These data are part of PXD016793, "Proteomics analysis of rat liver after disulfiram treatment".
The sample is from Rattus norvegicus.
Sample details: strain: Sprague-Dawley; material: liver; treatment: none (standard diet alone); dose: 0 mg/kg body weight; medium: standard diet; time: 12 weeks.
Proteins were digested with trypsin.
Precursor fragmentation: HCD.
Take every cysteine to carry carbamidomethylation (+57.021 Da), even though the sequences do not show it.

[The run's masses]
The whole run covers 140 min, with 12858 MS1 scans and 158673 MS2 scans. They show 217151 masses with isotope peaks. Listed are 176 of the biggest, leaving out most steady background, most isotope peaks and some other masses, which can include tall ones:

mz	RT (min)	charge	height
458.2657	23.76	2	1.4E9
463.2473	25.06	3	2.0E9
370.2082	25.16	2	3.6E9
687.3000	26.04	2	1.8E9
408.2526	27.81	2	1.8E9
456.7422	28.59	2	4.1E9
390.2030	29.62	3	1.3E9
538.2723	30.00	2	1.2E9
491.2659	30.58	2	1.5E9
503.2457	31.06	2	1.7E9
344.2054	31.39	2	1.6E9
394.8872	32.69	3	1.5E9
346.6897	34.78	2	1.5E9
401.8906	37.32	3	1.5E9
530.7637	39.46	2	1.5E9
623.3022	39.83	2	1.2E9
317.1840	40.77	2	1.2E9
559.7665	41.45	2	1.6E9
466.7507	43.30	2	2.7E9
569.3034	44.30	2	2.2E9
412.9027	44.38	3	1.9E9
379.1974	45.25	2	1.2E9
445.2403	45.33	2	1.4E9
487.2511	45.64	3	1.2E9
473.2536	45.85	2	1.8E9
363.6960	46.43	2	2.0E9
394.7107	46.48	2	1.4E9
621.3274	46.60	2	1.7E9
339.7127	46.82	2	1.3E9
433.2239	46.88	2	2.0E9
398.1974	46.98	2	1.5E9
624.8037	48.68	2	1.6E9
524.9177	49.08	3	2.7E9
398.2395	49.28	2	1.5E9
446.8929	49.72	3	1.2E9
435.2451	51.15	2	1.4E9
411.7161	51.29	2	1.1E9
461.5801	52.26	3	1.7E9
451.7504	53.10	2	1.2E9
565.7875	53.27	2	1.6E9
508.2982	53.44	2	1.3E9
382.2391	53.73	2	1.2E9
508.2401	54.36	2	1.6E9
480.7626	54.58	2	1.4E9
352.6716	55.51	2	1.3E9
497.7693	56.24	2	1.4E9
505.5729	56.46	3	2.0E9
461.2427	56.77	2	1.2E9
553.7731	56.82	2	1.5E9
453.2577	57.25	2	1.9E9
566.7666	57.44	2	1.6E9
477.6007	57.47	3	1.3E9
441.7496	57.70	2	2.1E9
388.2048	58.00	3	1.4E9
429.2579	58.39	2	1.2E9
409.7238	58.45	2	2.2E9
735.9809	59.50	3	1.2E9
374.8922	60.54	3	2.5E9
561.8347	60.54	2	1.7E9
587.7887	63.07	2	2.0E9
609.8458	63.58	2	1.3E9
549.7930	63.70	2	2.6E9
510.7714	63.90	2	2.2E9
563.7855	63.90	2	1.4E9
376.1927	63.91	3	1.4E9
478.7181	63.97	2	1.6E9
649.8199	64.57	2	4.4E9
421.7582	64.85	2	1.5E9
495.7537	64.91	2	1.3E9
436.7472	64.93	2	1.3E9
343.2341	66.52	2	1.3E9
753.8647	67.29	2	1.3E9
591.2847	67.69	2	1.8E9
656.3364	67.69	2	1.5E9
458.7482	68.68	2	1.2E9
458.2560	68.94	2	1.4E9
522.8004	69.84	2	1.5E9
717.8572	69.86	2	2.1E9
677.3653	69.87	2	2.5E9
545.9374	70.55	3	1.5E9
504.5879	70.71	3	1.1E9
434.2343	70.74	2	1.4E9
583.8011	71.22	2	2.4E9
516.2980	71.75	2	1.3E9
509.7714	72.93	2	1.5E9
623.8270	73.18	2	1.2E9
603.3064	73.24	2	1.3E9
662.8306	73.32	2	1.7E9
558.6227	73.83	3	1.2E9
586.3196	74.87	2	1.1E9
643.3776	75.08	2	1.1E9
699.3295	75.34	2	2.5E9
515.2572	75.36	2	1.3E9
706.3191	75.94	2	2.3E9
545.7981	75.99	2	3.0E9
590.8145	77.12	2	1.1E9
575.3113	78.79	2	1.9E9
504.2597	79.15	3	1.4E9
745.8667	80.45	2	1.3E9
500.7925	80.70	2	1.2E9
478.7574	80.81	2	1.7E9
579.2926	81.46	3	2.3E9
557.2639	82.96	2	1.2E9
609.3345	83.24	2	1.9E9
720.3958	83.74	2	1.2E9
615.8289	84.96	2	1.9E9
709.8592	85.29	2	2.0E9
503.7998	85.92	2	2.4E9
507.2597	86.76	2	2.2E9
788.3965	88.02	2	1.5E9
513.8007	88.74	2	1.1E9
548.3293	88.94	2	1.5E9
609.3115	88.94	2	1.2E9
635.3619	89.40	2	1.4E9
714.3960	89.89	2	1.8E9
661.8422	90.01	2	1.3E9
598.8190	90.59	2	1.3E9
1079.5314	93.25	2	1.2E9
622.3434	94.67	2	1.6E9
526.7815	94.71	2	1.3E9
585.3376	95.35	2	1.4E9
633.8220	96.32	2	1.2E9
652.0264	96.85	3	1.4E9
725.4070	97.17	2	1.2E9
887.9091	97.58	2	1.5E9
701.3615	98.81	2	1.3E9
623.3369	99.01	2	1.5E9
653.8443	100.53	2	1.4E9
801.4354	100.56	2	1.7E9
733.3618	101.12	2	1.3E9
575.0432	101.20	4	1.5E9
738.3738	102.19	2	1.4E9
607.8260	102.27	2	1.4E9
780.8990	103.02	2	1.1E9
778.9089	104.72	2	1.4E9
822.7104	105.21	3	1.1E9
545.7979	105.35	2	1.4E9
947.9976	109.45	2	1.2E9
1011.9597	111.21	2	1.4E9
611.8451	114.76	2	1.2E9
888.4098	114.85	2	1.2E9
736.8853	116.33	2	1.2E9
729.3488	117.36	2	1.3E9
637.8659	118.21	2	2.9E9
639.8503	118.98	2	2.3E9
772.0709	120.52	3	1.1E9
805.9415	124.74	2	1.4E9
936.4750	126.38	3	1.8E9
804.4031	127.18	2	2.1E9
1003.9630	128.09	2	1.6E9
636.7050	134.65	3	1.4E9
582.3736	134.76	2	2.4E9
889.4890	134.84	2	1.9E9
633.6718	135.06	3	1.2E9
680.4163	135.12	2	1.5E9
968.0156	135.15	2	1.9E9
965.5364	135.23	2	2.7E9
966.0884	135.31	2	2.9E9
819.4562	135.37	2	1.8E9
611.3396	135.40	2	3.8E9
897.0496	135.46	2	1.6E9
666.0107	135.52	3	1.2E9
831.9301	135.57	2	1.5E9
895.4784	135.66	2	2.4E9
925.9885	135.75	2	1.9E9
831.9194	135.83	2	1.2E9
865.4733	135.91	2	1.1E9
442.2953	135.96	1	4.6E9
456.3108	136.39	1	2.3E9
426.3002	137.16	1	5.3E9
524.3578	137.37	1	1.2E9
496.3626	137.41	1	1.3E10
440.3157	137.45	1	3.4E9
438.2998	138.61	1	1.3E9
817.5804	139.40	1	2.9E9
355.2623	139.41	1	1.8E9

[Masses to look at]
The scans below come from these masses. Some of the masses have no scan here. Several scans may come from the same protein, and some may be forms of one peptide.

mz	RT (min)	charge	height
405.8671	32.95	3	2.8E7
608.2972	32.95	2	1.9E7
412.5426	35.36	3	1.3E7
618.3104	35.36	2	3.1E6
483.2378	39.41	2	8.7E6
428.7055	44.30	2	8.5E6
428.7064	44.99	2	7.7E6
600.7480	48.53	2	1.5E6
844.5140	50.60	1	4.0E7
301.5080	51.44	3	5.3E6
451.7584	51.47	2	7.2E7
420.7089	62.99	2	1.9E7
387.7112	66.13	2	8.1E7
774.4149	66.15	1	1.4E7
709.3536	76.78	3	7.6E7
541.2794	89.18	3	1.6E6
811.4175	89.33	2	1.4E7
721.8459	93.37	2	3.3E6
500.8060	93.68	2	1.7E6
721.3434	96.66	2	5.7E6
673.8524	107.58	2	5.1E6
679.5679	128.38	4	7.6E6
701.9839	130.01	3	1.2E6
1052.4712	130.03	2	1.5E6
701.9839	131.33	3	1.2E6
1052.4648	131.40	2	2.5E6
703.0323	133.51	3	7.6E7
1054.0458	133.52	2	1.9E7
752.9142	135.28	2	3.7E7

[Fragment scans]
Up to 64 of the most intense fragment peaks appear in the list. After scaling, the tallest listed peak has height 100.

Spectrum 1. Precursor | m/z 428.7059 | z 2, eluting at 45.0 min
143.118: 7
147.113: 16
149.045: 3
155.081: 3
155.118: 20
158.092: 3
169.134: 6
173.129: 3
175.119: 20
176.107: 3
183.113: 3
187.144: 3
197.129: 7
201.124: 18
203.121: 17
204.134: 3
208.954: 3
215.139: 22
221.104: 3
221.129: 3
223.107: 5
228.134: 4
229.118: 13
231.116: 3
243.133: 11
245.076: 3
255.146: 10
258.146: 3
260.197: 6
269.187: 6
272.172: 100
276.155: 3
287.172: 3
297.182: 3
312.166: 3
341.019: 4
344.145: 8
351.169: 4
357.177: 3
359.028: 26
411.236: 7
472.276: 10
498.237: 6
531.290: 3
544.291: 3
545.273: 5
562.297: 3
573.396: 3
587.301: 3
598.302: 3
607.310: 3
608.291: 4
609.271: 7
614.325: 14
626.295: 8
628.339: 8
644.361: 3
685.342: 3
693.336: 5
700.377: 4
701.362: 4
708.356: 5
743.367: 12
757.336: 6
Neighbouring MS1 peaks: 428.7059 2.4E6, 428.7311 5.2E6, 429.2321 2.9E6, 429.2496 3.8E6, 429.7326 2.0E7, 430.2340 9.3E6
Peaks accounted for: 147.11 [y1 +K], 204.13 [y2 +G], 351.17 [y3 +M[Oxidation]], 498.24 [y4 +F], 626.30 [y5 +Q], 757.34 [y6 +M], 231.12 [b2 +VM], 287.17 [y3-CH4SO], 562.30 [y5-CH4SO], 609.27 [y5-NH3], 693.34 [y6-CH4SO], 203.12 [a2]
Putative IDs: {"VMQFM[Oxidation]GK": "high"}
Protein: Sulfotransferase 1C2A (Sult1c2a, Q9WUW9) (or a close relative)

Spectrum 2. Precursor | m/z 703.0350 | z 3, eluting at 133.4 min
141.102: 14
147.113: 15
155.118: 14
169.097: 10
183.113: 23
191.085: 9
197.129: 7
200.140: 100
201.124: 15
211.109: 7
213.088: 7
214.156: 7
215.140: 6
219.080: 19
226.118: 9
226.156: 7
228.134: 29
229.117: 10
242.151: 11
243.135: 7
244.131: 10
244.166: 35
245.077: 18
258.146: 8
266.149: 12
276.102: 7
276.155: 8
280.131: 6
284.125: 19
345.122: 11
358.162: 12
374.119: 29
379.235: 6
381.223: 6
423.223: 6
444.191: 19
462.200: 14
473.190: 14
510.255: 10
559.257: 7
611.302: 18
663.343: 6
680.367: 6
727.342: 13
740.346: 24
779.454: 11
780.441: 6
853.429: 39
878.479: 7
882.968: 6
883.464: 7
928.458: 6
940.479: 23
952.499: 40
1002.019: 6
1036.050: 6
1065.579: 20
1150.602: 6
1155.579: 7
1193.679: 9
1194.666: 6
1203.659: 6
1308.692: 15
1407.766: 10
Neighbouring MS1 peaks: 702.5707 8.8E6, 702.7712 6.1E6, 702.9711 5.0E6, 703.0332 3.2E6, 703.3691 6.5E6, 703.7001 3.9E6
Peaks accounted for: 147.11 [y1 +K], 276.16 [y2 +E], 423.22 [y3 +F], 510.26 [y4 +S], 611.30 [y5 +T], 740.35 [y6 +E], 853.43 [y7 +L], 952.50 [y8 +V], 1065.58 [y9 +I], 1193.68 [y10 +K], 1308.69 [y11 +D], 1407.77 [y12 +V], 882.97 [y15++ +EEV], 940.48 [y16++ +D], 228.13 [b2 +NL], 1155.58 [b10], 258.15 [y2-H2O], 211.11 [b2-NH3], 200.14 [a2], 201.12 [internal LD-CO], 215.14 [internal LE-CO], 229.12 [internal LD], 243.14 [internal LE], 245.08 [internal DE], 358.16 [internal LDE], 374.12 [internal DEE], 473.19 [internal DEEV], 883.46 [y15++ isotope]
Putative IDs: {"NLDEEVVDKIVLETSFEK": "very high"}
Protein: Sulfotransferase 1C2A (Sult1c2a, Q9WUW9) (or a close relative)

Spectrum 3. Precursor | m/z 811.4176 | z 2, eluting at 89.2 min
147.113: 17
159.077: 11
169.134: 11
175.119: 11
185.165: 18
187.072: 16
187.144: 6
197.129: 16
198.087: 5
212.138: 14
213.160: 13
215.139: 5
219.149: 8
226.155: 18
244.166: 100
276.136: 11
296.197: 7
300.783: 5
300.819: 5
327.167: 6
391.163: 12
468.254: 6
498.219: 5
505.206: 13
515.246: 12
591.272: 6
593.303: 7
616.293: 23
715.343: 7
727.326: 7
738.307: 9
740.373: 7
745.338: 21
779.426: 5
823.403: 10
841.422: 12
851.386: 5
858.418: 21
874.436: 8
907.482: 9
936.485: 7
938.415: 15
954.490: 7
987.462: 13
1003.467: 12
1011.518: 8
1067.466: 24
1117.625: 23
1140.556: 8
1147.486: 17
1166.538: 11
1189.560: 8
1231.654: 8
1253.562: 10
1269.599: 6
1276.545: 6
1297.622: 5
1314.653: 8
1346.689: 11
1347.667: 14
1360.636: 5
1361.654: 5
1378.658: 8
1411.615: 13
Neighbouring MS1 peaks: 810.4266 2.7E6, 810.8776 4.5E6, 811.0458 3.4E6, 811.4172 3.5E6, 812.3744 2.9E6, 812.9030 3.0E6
Peaks accounted for: 147.11 [y1 +K], 244.17 [y2 +P], 907.48 [y8], 1117.63 [y10 +PL], 1231.65 [y11 +N], 1346.69 [y12 +D], 276.14 [b2 +M[Oxidation]K], 391.16 [b3 +D], 505.21 [b4 +N], 715.34 [b6 +PL], 1378.66 [b12], 226.16 [y2-H2O], 212.14 [b2-CH4SO], 327.17 [b3-CH4SO], 1360.64 [b12-H2O]
Putative IDs: {"M[Oxidation]KDNPLTNFSTIPK": "high"}
Protein: Sulfotransferase 1C2A (Sult1c2a, Q9WUW9)

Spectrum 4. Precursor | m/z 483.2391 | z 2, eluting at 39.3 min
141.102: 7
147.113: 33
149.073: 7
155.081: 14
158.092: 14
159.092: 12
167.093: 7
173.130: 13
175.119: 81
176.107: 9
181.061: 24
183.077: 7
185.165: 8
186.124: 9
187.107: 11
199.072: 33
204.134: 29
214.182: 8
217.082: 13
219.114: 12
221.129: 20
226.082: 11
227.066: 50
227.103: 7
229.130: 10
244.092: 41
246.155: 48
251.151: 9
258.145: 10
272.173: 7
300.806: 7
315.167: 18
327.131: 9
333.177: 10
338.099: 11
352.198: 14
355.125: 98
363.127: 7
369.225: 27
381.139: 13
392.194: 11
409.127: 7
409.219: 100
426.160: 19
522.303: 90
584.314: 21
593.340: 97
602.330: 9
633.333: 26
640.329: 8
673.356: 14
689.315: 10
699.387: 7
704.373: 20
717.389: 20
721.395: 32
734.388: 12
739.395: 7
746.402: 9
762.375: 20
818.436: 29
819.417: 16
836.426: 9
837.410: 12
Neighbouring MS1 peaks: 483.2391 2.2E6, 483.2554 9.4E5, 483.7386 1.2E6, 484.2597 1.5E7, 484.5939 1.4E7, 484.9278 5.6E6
Peaks accounted for: 175.12 [y1 +R], 246.16 [y2 +A], 409.22 [y3 +Y], 522.30 [y4 +L], 593.34 [y5 +A], 721.40 [y6 +Q], 836.43 [y7 +D], 158.09 [y1-NH3], 229.13 [y2-NH3], 392.19 [y3-NH3], 704.37 [y6-NH3], 227.07 [b2-H2O], 355.13 [b3-H2O], 426.16 [b4-H2O], 217.08 [a2], 244.09 [internal DQ]
Putative IDs: {"EDQALYAR": "very high"}
Protein: 5-hydroxymethyl-dUMP N-hydrolase (Dnph1, O35820)

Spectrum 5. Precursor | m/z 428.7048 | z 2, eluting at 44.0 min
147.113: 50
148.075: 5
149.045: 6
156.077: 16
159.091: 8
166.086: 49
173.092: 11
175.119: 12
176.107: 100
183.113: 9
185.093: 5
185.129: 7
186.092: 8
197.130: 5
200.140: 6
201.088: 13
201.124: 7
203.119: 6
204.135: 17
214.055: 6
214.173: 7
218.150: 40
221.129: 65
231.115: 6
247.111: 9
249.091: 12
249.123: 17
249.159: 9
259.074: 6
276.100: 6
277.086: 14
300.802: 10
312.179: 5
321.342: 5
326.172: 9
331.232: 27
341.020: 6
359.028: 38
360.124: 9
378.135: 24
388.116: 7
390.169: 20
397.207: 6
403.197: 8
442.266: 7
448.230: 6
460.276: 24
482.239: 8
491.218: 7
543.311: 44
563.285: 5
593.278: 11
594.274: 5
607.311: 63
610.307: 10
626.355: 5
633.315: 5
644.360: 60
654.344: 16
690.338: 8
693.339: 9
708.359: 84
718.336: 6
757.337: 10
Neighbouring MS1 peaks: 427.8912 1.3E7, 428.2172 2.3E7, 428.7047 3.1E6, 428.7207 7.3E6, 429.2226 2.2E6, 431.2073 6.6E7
Same precursor as scan 1. A modification may sit on another residue here, which would move the fragments between the two sites. Recurring here: that scan's y1, y2 and y6.
Peaks accounted for: 147.11 [y1 +K], 204.14 [y2 +G], 482.24 [y4 +FM], 610.31 [y5 +Q], 757.34 [y6 +M[Oxidation]], 247.11 [b2 +VM[Oxidation]], 593.28 [y5-NH3], 693.34 [y6-CH4SO], 183.11 [b2-CH4SO]
Putative IDs: {"VM[Oxidation]QFMGK": "high"}
Protein: Sulfotransferase 1C2A (Sult1c2a, Q9WUW9) (or a close relative)
Probable co-eluting peptide: FTM[Oxidation]ELAK, 2+, precursor 428.22. Ions: 218.15 [y2], 249.12 [b2], 331.23 [y3], 460.28 [y4], 607.31 [y5], 708.36 [y6]

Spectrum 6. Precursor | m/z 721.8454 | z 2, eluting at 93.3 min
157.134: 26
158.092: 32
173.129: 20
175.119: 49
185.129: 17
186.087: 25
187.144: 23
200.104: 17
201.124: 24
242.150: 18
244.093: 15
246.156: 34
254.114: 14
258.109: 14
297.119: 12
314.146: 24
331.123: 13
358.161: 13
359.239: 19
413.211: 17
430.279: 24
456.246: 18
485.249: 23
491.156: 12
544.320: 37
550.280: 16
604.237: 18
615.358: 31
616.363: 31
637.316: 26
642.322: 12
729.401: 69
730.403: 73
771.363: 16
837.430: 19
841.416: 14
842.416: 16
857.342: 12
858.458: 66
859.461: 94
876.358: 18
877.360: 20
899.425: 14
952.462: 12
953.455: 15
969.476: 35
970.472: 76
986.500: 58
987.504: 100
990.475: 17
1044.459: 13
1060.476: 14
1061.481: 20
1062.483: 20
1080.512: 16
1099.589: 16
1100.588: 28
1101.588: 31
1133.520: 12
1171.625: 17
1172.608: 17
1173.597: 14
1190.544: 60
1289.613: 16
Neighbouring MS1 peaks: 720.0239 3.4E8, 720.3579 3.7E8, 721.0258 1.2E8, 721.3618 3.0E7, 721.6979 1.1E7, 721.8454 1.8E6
Peaks accounted for: 175.12 [y1 +R], 550.28 [y4 +PFM], 637.32 [y5 +S], 837.43 [y7 +SI], 1080.51 [y9 +DQ], 158.09 [y1-NH3], 187.14 [a2]
Putative IDs: {"TIM[Oxidation]DQSISPFMR at M+1": "moderate"}
Protein: Sulfotransferase 1C2A (Sult1c2a, Q9WUW9), if the peptide is right

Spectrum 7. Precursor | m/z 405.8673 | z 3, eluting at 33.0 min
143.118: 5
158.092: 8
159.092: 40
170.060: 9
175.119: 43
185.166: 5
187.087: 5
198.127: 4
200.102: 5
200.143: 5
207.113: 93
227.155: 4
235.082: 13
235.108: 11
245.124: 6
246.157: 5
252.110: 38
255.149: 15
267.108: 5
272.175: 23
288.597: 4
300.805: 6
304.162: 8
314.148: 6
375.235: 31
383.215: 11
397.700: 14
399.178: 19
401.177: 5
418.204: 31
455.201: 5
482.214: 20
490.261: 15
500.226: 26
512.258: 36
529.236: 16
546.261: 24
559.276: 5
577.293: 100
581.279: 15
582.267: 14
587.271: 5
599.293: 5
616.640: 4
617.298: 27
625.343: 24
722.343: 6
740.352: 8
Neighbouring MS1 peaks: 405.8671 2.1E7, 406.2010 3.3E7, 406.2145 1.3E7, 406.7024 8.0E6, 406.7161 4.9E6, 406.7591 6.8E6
Peaks accounted for: 175.12 [y1 +R], 304.16 [y2 +E], 418.20 [y3 +N], 546.26 [y4 +Q], 617.30 [y5 +A], 252.11 [b2 +NH], 399.18 [b3 +F], 500.23 [b4 +T], 599.29 [b5 +V], 158.09 [y1-NH3], 401.18 [y3-NH3], 529.24 [y4-NH3], 235.08 [b2-NH3], 482.21 [b4-H2O], 581.28 [b5-H2O], 582.27 [b5-NH3], 314.15 [internal AQN]
Putative IDs: {"NHFTVAQNER": "very high"}
Protein: Sulfotransferase 1C2A (Sult1c2a, Q9WUW9)

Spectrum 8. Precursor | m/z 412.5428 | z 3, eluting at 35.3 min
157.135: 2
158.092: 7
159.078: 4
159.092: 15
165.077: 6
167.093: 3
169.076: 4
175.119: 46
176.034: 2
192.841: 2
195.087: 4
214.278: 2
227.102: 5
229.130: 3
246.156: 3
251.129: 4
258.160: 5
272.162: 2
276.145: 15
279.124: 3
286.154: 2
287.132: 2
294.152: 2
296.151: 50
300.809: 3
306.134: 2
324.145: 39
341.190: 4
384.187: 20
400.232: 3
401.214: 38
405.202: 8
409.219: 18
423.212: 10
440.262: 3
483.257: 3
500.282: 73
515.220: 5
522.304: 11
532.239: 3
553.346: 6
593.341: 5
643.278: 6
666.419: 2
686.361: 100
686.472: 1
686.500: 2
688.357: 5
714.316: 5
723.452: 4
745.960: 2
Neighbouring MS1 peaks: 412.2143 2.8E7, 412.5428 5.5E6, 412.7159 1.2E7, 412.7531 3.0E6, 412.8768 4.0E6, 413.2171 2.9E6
Compared with scan 4, the neutral mass is about 270.14 Da heavier. Shared peaks include scan 4's y1, y2, y3, y4 and y5.
Peaks accounted for: 175.12 [y1 +R], 246.16 [y2 +A], 409.22 [y3 +Y], 522.30 [y4 +L], 593.34 [y5 +A], 515.22 [b5], 643.28 [b6 +Q], 714.32 [b7 +A], 158.09 [y1-NH3], 229.13 [y2-NH3], 405.20 [b8-H2O++]
Putative IDs: {"GGREDQALYAR": "very high"}
Protein: 5-hydroxymethyl-dUMP N-hydrolase (Dnph1, O35820)

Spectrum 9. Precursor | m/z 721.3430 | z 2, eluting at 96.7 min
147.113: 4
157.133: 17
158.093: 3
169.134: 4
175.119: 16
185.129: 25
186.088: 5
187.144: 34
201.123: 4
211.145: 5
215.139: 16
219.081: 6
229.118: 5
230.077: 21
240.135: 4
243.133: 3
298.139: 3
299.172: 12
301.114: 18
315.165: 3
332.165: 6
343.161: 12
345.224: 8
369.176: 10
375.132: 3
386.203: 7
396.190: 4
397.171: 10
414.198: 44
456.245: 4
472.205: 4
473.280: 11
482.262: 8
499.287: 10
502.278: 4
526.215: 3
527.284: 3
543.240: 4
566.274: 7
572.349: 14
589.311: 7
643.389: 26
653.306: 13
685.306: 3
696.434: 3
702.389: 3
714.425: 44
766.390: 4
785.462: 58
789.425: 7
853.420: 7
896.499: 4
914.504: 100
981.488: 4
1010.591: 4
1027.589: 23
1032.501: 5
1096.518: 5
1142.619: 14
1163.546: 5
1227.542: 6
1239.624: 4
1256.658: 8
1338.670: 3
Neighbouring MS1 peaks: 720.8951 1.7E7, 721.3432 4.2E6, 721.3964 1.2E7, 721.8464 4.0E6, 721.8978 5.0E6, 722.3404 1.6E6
Peaks accounted for: 175.12 [y1 +R], 566.27 [y4 +PFM[Oxidation]], 653.31 [y5 +S], 766.39 [y6 +I], 853.42 [y7 +S], 981.49 [y8 +Q], 1096.52 [y9 +D], 1227.54 [y10 +M], 215.14 [b2 +TI], 158.09 [y1-NH3], 502.28 [y4-CH4SO], 589.31 [y5-CH4SO], 702.39 [y6-CH4SO], 789.43 [y7-CH4SO], 1163.55 [y10-CH4SO], 187.14 [a2]
Putative IDs: {"TIMDQSISPFM[Oxidation]R": "very high"}
Protein: Sulfotransferase 1C2A (Sult1c2a, Q9WUW9)

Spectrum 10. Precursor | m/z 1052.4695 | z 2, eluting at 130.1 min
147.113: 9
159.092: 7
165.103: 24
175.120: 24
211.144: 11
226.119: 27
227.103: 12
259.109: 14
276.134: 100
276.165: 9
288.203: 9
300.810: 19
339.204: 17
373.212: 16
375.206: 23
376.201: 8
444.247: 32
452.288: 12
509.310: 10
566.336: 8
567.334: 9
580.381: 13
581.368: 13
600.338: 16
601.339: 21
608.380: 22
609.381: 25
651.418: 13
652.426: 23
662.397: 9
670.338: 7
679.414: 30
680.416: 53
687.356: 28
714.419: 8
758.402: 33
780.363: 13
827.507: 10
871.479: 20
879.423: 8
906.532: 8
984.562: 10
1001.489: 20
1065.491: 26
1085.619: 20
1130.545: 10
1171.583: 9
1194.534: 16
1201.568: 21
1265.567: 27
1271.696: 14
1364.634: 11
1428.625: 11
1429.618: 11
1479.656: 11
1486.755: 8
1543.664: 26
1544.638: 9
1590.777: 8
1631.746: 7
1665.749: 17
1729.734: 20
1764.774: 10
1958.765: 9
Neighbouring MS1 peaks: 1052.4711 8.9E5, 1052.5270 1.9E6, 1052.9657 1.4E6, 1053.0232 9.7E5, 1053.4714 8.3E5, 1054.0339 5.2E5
Peaks accounted for: 175.12 [y1 +R], 780.36 [y6], 879.42 [y7 +V], 1065.49 [y9 +GE], 1194.53 [y10 +E], 1265.57 [y11 +A], 1428.63 [y12 +Y], 1543.66 [y13 +D], 1729.73 [y14 +W], 276.13 [b2 +FQ], 375.21 [b3 +V], 1001.49 [y9-CH4SO], 1201.57 [y11-CH4SO], 1364.63 [y12-CH4SO], 1479.66 [y13-CH4SO], 1665.75 [y14-CH4SO], 259.11 [b2-NH3], 159.09 [imm W], 1429.62 [y12 isotope]
Putative IDs: {"FQVWDYAEGEVETM[Oxidation]LDR": "very high"}
Protein: 5-hydroxymethyl-dUMP N-hydrolase (Dnph1, O35820)

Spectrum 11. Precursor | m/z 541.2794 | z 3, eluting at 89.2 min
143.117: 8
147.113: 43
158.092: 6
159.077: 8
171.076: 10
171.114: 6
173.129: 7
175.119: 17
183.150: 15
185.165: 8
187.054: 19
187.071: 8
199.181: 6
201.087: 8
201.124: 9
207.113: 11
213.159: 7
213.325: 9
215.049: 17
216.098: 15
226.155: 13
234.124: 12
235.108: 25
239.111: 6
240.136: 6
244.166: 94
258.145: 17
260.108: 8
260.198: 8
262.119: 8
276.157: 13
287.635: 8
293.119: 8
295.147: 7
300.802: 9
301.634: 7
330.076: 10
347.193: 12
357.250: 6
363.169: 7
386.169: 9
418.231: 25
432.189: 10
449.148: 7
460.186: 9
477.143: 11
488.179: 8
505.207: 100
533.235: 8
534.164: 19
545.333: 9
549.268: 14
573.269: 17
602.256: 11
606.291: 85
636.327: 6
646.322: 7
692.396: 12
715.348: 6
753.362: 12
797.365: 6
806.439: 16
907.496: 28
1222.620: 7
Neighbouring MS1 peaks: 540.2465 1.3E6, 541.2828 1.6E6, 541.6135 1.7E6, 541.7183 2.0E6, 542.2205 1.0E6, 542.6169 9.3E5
The same neutral mass as scan 3, in a different charge state and at about the same time. The peaks in common include that scan's b4, b6, y1, y2 and y8.
Peaks accounted for: 147.11 [y1 +K], 244.17 [y2 +P], 357.25 [y3 +I], 545.33 [y5 +ST], 692.40 [y6 +F], 806.44 [y7 +N], 907.50 [y8 +T], 505.21 [b4], 602.26 [b5 +P], 301.63 [b5++], 715.35 [b6 +L], 226.16 [y2-H2O], 488.18 [b4-NH3], 293.12 [b5-NH3++], 363.17 [a3]
Putative IDs: {"M[Oxidation]KDNPLTNFSTIPK": "very high"}
Protein: Sulfotransferase 1C2A (Sult1c2a, Q9WUW9)

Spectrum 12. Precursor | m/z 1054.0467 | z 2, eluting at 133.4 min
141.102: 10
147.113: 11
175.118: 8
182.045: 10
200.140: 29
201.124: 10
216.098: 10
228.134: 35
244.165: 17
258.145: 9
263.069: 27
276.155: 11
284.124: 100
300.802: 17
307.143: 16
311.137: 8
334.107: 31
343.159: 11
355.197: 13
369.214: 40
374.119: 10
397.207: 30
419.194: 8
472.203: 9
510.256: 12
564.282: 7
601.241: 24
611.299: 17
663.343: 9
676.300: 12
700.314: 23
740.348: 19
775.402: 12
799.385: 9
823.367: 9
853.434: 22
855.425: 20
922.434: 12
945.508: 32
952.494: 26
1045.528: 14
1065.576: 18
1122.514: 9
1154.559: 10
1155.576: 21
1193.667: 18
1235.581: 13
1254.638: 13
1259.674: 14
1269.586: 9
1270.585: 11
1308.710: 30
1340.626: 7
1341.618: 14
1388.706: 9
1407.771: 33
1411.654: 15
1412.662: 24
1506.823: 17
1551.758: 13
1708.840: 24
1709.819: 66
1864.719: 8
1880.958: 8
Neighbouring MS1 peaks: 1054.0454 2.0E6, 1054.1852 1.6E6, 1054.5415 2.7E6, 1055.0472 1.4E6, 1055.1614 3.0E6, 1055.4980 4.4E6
Same neutral mass as scan 2, in a different charge state and at about the same time. Shared peaks include that scan's y5, y6, y7, y8, y9, y10, y11 and y12.
Peaks accounted for: 147.11 [y1 +K], 276.16 [y2 +E], 510.26 [y4 +SF], 611.30 [y5 +T], 740.35 [y6 +E], 853.43 [y7 +L], 952.49 [y8 +V], 1065.58 [y9 +I], 1193.67 [y10 +K], 1308.71 [y11 +D], 1407.77 [y12 +V], 1506.82 [y13 +V], 228.13 [b2 +NL], 343.16 [b3 +D], 472.20 [b4 +E], 601.24 [b5 +E], 700.31 [b6 +V], 799.39 [b7 +V], 1155.58 [b10 +DKI], 1254.64 [b11 +V], 258.15 [y2-H2O], 200.14 [a2], 1045.53 [parent-NH3++], 374.12 [internal DEE]
Putative IDs: {"NLDEEVVDKIVLETSFEK": "very high"}
Protein: Sulfotransferase 1C2A (Sult1c2a, Q9WUW9) (or a close relative)

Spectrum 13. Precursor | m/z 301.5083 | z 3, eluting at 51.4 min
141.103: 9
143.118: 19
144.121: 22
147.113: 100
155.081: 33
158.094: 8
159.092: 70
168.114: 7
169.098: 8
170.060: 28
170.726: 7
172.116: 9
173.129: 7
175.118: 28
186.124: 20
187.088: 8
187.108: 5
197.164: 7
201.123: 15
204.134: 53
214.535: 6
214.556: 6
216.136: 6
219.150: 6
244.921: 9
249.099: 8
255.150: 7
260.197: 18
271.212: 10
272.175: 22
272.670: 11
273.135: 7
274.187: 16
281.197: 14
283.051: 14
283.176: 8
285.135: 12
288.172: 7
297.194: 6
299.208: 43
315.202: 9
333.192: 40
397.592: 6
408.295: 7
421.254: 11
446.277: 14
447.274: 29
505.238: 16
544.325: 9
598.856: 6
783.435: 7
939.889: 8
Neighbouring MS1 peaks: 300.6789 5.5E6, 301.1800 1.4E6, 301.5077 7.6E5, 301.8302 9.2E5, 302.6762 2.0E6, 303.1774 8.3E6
Peaks accounted for: 147.11 [y1 +K], 333.19 [y2 +W], 505.24 [y4 +GD], 186.12 [b2 +KG], 299.21 [b3 +I], 168.11 [b2-H2O], 169.10 [b2-NH3], 281.20 [b3-H2O], 141.10 [b3-H2O++], 271.21 [a3], 159.09 [imm W]
Putative IDs: {"KGIVGDWK": "high"}
Protein: Sulfotransferase 1C2A (Sult1c2a, Q9WUW9)

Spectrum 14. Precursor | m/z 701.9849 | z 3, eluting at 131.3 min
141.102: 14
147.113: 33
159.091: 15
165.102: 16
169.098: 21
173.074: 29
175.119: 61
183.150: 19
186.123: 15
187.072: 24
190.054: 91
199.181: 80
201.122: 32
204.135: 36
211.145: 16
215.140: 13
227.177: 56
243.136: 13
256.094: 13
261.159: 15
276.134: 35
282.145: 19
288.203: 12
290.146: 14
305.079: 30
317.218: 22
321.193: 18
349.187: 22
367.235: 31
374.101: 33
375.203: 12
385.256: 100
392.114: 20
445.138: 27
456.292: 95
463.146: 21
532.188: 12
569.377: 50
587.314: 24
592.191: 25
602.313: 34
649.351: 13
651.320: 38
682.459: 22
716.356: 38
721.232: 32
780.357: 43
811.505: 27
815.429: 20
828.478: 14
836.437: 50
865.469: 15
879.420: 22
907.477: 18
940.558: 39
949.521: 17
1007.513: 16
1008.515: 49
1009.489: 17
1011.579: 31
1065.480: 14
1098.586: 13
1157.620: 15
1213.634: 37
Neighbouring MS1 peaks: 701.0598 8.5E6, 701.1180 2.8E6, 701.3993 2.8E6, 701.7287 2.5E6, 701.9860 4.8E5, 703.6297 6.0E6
The same neutral mass as scan 10, at another charge. The peaks in common include that scan's b2, b3, y1, y6, y7 and y9.
Peaks accounted for: 175.12 [y1 +R], 290.15 [y2 +D], 651.32 [y5 +TM[Oxidation]L], 780.36 [y6 +E], 879.42 [y7 +V], 1065.48 [y9 +GE], 276.13 [b2 +FQ], 375.20 [b3 +V], 587.31 [y5-CH4SO], 716.36 [y6-CH4SO], 815.43 [y7-CH4SO], 159.09 [imm W]
Putative IDs: {"FQVWDYAEGEVETM[Oxidation]LDR": "high"}
Protein: 5-hydroxymethyl-dUMP N-hydrolase (Dnph1, O35820)

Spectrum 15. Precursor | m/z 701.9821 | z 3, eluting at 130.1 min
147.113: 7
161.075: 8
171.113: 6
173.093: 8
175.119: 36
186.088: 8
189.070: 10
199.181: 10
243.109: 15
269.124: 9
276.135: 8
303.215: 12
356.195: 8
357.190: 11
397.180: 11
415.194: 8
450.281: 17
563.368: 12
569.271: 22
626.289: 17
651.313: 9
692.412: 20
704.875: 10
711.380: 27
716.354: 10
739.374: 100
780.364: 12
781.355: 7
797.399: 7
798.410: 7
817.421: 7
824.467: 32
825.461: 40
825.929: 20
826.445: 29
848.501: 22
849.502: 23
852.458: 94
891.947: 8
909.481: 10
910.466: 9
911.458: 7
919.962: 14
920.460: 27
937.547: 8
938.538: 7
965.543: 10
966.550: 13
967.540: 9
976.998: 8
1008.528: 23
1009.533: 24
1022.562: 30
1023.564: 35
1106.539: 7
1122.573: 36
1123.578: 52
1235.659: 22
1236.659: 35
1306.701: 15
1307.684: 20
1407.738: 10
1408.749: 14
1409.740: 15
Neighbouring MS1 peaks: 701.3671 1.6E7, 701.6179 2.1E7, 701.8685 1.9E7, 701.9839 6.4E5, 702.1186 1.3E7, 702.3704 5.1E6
The same neutral mass as scan 10, in a different charge state and at about the same time. Shared peaks include that scan's b2, y1 and y6.
Peaks accounted for: 175.12 [y1 +R], 651.31 [y5], 780.36 [y6 +E], 276.14 [b2 +FQ], 716.35 [y6-CH4SO], 357.19 [b3-H2O]
Putative IDs: {"FQVWDYAEGEVETM[Oxidation]LDR": "high"}
Protein: 5-hydroxymethyl-dUMP N-hydrolase (Dnph1, O35820)

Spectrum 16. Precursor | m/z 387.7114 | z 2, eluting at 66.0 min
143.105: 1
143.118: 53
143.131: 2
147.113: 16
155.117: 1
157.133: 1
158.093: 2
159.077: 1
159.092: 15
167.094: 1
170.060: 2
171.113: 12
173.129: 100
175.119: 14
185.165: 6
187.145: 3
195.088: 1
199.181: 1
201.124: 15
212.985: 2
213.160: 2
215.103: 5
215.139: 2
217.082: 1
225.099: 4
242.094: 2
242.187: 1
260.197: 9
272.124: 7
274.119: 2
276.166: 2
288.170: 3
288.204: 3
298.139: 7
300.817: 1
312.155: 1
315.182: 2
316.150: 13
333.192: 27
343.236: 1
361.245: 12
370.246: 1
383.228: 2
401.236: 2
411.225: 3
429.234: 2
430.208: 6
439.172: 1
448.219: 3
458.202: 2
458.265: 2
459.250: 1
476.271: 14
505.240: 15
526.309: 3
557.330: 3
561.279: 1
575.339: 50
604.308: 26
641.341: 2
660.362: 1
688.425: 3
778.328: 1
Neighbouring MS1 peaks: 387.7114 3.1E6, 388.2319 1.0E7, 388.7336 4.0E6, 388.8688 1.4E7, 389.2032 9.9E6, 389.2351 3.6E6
Against scan 13, this peptide measures about 128.09 Da lighter. Recurring here: scan 13's y1, y2 and y4. Moved by the same mass: that scan's b3 to 171.11 (b2 here).
Peaks accounted for: 147.11 [y1 +K], 333.19 [y2 +W], 448.22 [y3 +D], 505.24 [y4 +G], 604.31 [y5 +V], 171.11 [b2 +GI], 315.18 [y2-H2O], 430.21 [y3-H2O], 143.12 [a2], 242.19 [a3], 272.12 [internal VGD], 458.20 [internal VGDW], 159.09 [imm W]
Putative IDs: {"GIVGDWK": "high"}
Protein: Sulfotransferase 1C2A (Sult1c2a, Q9WUW9)

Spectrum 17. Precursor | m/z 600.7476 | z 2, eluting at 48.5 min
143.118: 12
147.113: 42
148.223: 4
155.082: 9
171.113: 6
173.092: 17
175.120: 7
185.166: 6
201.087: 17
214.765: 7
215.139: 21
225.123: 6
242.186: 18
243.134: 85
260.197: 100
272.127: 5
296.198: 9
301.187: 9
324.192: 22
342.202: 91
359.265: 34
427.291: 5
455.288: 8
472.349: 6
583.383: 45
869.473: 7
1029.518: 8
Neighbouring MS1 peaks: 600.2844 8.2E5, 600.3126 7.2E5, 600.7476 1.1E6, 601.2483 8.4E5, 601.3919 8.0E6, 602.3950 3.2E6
Peaks accounted for: no assignments
Putative IDs: no confident match

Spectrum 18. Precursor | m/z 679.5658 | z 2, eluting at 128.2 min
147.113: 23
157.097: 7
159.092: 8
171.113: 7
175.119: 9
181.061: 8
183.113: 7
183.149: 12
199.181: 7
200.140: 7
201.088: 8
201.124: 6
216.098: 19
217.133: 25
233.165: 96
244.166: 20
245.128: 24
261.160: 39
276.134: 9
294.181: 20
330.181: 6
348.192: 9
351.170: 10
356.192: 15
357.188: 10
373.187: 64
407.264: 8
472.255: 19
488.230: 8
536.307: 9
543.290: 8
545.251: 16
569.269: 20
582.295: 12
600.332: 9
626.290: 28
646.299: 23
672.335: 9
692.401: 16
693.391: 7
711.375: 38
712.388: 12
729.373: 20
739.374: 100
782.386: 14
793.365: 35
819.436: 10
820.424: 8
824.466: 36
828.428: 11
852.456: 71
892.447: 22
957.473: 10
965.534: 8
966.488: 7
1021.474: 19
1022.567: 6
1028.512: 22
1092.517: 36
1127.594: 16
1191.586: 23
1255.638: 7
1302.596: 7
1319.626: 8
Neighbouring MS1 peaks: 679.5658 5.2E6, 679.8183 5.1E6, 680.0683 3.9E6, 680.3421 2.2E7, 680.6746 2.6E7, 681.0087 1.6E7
Peaks accounted for: no assignments
Putative IDs: no peptide assigned
A peptide near this m/z would explain some peaks: FLSQPFQVAEVFTGHM[Oxidation]GK, 3+, precursor 680.34. Ions: 147.11 [y1], 261.16 [b2], 348.19 [b3], 351.17 [y3], 488.23 [y4], 545.25 [y5], 646.30 [y6], 793.37 [y7], 1021.47 [y9], 1092.52 [y10], 1191.59 [y11]

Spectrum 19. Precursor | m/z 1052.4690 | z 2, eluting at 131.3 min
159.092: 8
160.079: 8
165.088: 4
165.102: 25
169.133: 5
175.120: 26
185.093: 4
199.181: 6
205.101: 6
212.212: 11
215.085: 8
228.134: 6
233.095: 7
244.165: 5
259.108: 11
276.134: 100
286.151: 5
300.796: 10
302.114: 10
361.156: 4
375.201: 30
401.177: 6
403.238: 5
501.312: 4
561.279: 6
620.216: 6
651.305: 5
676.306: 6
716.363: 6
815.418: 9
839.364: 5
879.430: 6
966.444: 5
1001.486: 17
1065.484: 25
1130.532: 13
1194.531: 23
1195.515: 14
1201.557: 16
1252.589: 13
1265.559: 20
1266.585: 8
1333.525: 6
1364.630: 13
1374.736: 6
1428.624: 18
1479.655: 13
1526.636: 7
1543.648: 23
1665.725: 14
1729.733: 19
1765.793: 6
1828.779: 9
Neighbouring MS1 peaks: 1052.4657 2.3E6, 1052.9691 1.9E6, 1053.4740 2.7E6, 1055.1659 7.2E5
Same precursor as scan 10. The peaks in common include that scan's y1, y7, y9, y10, y11, y12, y13 and y14.
Peaks accounted for: 175.12 [y1 +R], 403.24 [y3 +LD], 651.31 [y5 +TM[Oxidation]], 879.43 [y7 +VE], 1065.48 [y9 +GE], 1194.53 [y10 +E], 1265.56 [y11 +A], 1428.62 [y12 +Y], 1543.65 [y13 +D], 1729.73 [y14 +W], 1828.78 [y15 +V], 276.13 [b2 +FQ], 375.20 [b3 +V], 561.28 [b4 +W], 676.31 [b5 +D], 839.36 [b6 +Y], 815.42 [y7-CH4SO], 1001.49 [y9-CH4SO], 1130.53 [y10-CH4SO], 1201.56 [y11-CH4SO], 1364.63 [y12-CH4SO], 1479.66 [y13-CH4SO], 1526.64 [y13-NH3], 1665.73 [y14-CH4SO], 259.11 [b2-NH3], 228.13 [internal QV], 302.11 [internal WD], 401.18 [internal VWD], 159.09 [imm W]
Putative IDs: {"FQVWDYAEGEVETM[Oxidation]LDR": "very high"}
Protein: 5-hydroxymethyl-dUMP N-hydrolase (Dnph1, O35820)

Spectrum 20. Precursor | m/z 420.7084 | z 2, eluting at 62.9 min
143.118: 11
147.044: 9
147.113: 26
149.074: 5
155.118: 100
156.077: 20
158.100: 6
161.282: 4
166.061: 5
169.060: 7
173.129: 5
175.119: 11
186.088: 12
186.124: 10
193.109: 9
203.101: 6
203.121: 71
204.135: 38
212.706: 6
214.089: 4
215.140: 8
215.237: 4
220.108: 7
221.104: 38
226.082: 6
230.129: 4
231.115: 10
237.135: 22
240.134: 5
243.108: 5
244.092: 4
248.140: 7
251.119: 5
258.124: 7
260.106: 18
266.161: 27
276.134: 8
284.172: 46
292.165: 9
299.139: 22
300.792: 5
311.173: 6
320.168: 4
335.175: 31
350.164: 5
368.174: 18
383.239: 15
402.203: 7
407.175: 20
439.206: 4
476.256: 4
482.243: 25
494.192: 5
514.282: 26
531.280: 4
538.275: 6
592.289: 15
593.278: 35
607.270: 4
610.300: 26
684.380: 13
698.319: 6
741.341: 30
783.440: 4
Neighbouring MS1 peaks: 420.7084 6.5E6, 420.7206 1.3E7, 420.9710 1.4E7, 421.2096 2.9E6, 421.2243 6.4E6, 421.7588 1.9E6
Against scan 5, this peptide measures about 15.99 Da lighter. Shared peaks include that scan's y1, y2, y4 and y5. Shifted by that mass: that scan's b2 to 231.12, y6 to 741.34.
Peaks accounted for: 147.11 [y1 +K], 204.14 [y2 +G], 335.18 [y3 +M], 482.24 [y4 +F], 610.30 [y5 +Q], 741.34 [y6 +M], 231.12 [b2 +VM], 186.12 [y2-H2O], 593.28 [y5-NH3], 203.12 [a2], 407.18 [internal MQF]
Putative IDs: {"VMQFMGK": "very high"}
Protein: Sulfotransferase 1C2A (Sult1c2a, Q9WUW9) (or a close relative)

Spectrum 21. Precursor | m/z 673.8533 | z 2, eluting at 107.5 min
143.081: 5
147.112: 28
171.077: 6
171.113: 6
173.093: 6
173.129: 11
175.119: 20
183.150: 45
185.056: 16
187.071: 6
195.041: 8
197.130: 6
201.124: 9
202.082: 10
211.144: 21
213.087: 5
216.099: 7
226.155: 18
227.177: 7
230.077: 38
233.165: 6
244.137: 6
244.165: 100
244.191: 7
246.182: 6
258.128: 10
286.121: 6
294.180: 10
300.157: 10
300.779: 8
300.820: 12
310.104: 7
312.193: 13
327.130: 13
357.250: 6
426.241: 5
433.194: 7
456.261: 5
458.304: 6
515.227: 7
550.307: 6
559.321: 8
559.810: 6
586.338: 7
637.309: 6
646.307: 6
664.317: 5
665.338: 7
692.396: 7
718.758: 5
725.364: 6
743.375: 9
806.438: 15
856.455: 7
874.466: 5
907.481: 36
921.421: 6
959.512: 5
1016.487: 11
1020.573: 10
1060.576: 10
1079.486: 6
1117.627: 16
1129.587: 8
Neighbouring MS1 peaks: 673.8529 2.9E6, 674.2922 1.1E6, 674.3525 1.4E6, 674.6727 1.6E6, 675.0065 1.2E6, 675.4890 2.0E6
Compared with scan 11, the neutral mass is about 275.12 Da lighter. Shared peaks include that scan's y1, y2, y3, y6, y7 and y8. Shifted by that mass: that scan's b4 to 230.08 (b2 here), b5 to 327.13 (b3 here).
Peaks accounted for: 147.11 [y1 +K], 244.17 [y2 +P], 357.25 [y3 +I], 458.30 [y4 +T], 692.40 [y6 +FS], 806.44 [y7 +N], 907.48 [y8 +T], 1020.57 [y9 +L], 1117.63 [y10 +P], 559.32 [y10++], 230.08 [b2 +DN], 327.13 [b3 +P], 226.16 [y2-H2O], 550.31 [y10-H2O++], 310.10 [b3-NH3], 202.08 [a2], 665.34 [parent-NH3++], 183.15 [internal PL-CO], 211.14 [internal PL], 216.10 [internal TN], 294.18 [internal PLT-H2O], 312.19 [internal PLT]
Putative IDs: {"DNPLTNFSTIPK": "very high"}
Protein: Sulfotransferase 1C2A (Sult1c2a, Q9WUW9)

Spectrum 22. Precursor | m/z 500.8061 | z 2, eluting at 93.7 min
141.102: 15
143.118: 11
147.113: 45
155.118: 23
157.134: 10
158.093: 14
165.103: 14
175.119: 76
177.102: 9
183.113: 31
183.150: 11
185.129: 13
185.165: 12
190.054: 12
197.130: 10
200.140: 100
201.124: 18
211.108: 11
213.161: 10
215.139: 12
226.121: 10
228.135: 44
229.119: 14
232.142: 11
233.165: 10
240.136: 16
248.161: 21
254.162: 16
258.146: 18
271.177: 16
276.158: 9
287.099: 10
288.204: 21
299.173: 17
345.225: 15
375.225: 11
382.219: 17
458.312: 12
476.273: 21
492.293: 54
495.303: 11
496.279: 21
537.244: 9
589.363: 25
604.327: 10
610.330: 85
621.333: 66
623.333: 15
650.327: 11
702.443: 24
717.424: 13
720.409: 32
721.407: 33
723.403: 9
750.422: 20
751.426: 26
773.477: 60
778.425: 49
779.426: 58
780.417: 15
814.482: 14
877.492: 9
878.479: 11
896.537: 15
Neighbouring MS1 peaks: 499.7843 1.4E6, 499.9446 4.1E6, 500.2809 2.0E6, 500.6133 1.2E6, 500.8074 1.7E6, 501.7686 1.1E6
Peaks accounted for: 147.11 [y1 +K], 276.16 [y2 +E], 375.23 [y3 +V], 476.27 [y4 +T], 589.36 [y5 +L], 702.44 [y6 +L], 773.48 [y7 +A], 228.14 [b2 +NL], 299.17 [b3 +A], 258.15 [y2-H2O], 211.11 [b2-NH3], 200.14 [a2], 271.18 [a3], 492.29 [parent-NH3++]
Putative IDs: {"NLALLTVEK": "very high"}
Protein: Ubiquitin carboxyl-terminal hydrolase 19 (Usp19, Q6J1Y9)

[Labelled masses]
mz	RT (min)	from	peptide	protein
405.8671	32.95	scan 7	NHFTVAQNER	Sult1c2a
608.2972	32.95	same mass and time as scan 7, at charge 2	NHFTVAQNER	Sult1c2a
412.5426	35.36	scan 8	GGREDQALYAR	Dnph1
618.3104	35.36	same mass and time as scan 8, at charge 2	GGREDQALYAR	Dnph1
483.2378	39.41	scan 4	EDQALYAR	Dnph1
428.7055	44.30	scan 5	VM[Oxidation]QFMGK	Sult1c2a (or a close relative)
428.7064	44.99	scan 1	VMQFM[Oxidation]GK	Sult1c2a (or a close relative)
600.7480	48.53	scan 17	unlabelled	-
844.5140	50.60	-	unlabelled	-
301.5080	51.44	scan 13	KGIVGDWK	Sult1c2a
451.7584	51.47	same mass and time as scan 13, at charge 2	KGIVGDWK	Sult1c2a
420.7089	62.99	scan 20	VMQFMGK	Sult1c2a (or a close relative)
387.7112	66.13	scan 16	GIVGDWK	Sult1c2a
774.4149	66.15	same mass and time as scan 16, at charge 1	GIVGDWK	Sult1c2a
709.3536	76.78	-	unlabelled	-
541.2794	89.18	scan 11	M[Oxidation]KDNPLTNFSTIPK	Sult1c2a
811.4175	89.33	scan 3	M[Oxidation]KDNPLTNFSTIPK	Sult1c2a
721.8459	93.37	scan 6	TIM[Oxidation]DQSISPFMR at M+1 (uncertain)	Sult1c2a, if the peptide is right
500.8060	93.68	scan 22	NLALLTVEK	Usp19
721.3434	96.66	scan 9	TIMDQSISPFM[Oxidation]R	Sult1c2a
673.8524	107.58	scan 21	DNPLTNFSTIPK	Sult1c2a
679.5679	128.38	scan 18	unlabelled	-
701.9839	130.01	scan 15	FQVWDYAEGEVETM[Oxidation]LDR	Dnph1
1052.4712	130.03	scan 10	FQVWDYAEGEVETM[Oxidation]LDR	Dnph1
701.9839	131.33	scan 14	FQVWDYAEGEVETM[Oxidation]LDR	Dnph1
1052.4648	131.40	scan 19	FQVWDYAEGEVETM[Oxidation]LDR	Dnph1
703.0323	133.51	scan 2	NLDEEVVDKIVLETSFEK	Sult1c2a (or a close relative)
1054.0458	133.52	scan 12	NLDEEVVDKIVLETSFEK	Sult1c2a (or a close relative)
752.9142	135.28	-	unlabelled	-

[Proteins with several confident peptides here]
- Scans 1, 2, 3, 5, 7, 9, 11, 12, 13, 16, 20 and 21: 8 peptides of Sulfotransferase 1C2A (Sult1c2a, Q9WUW9). These scans cover residues 208-276 of its 296 residues. 2 of the peptides could also come from a close relative. Scan 6 may belong here too.
- Scans 4, 8, 10, 14, 15 and 19: 3 peptides of 5-hydroxymethyl-dUMP N-hydrolase (Dnph1, O35820). These scans cover residues 20-30 and 129-145 of its 163 residues.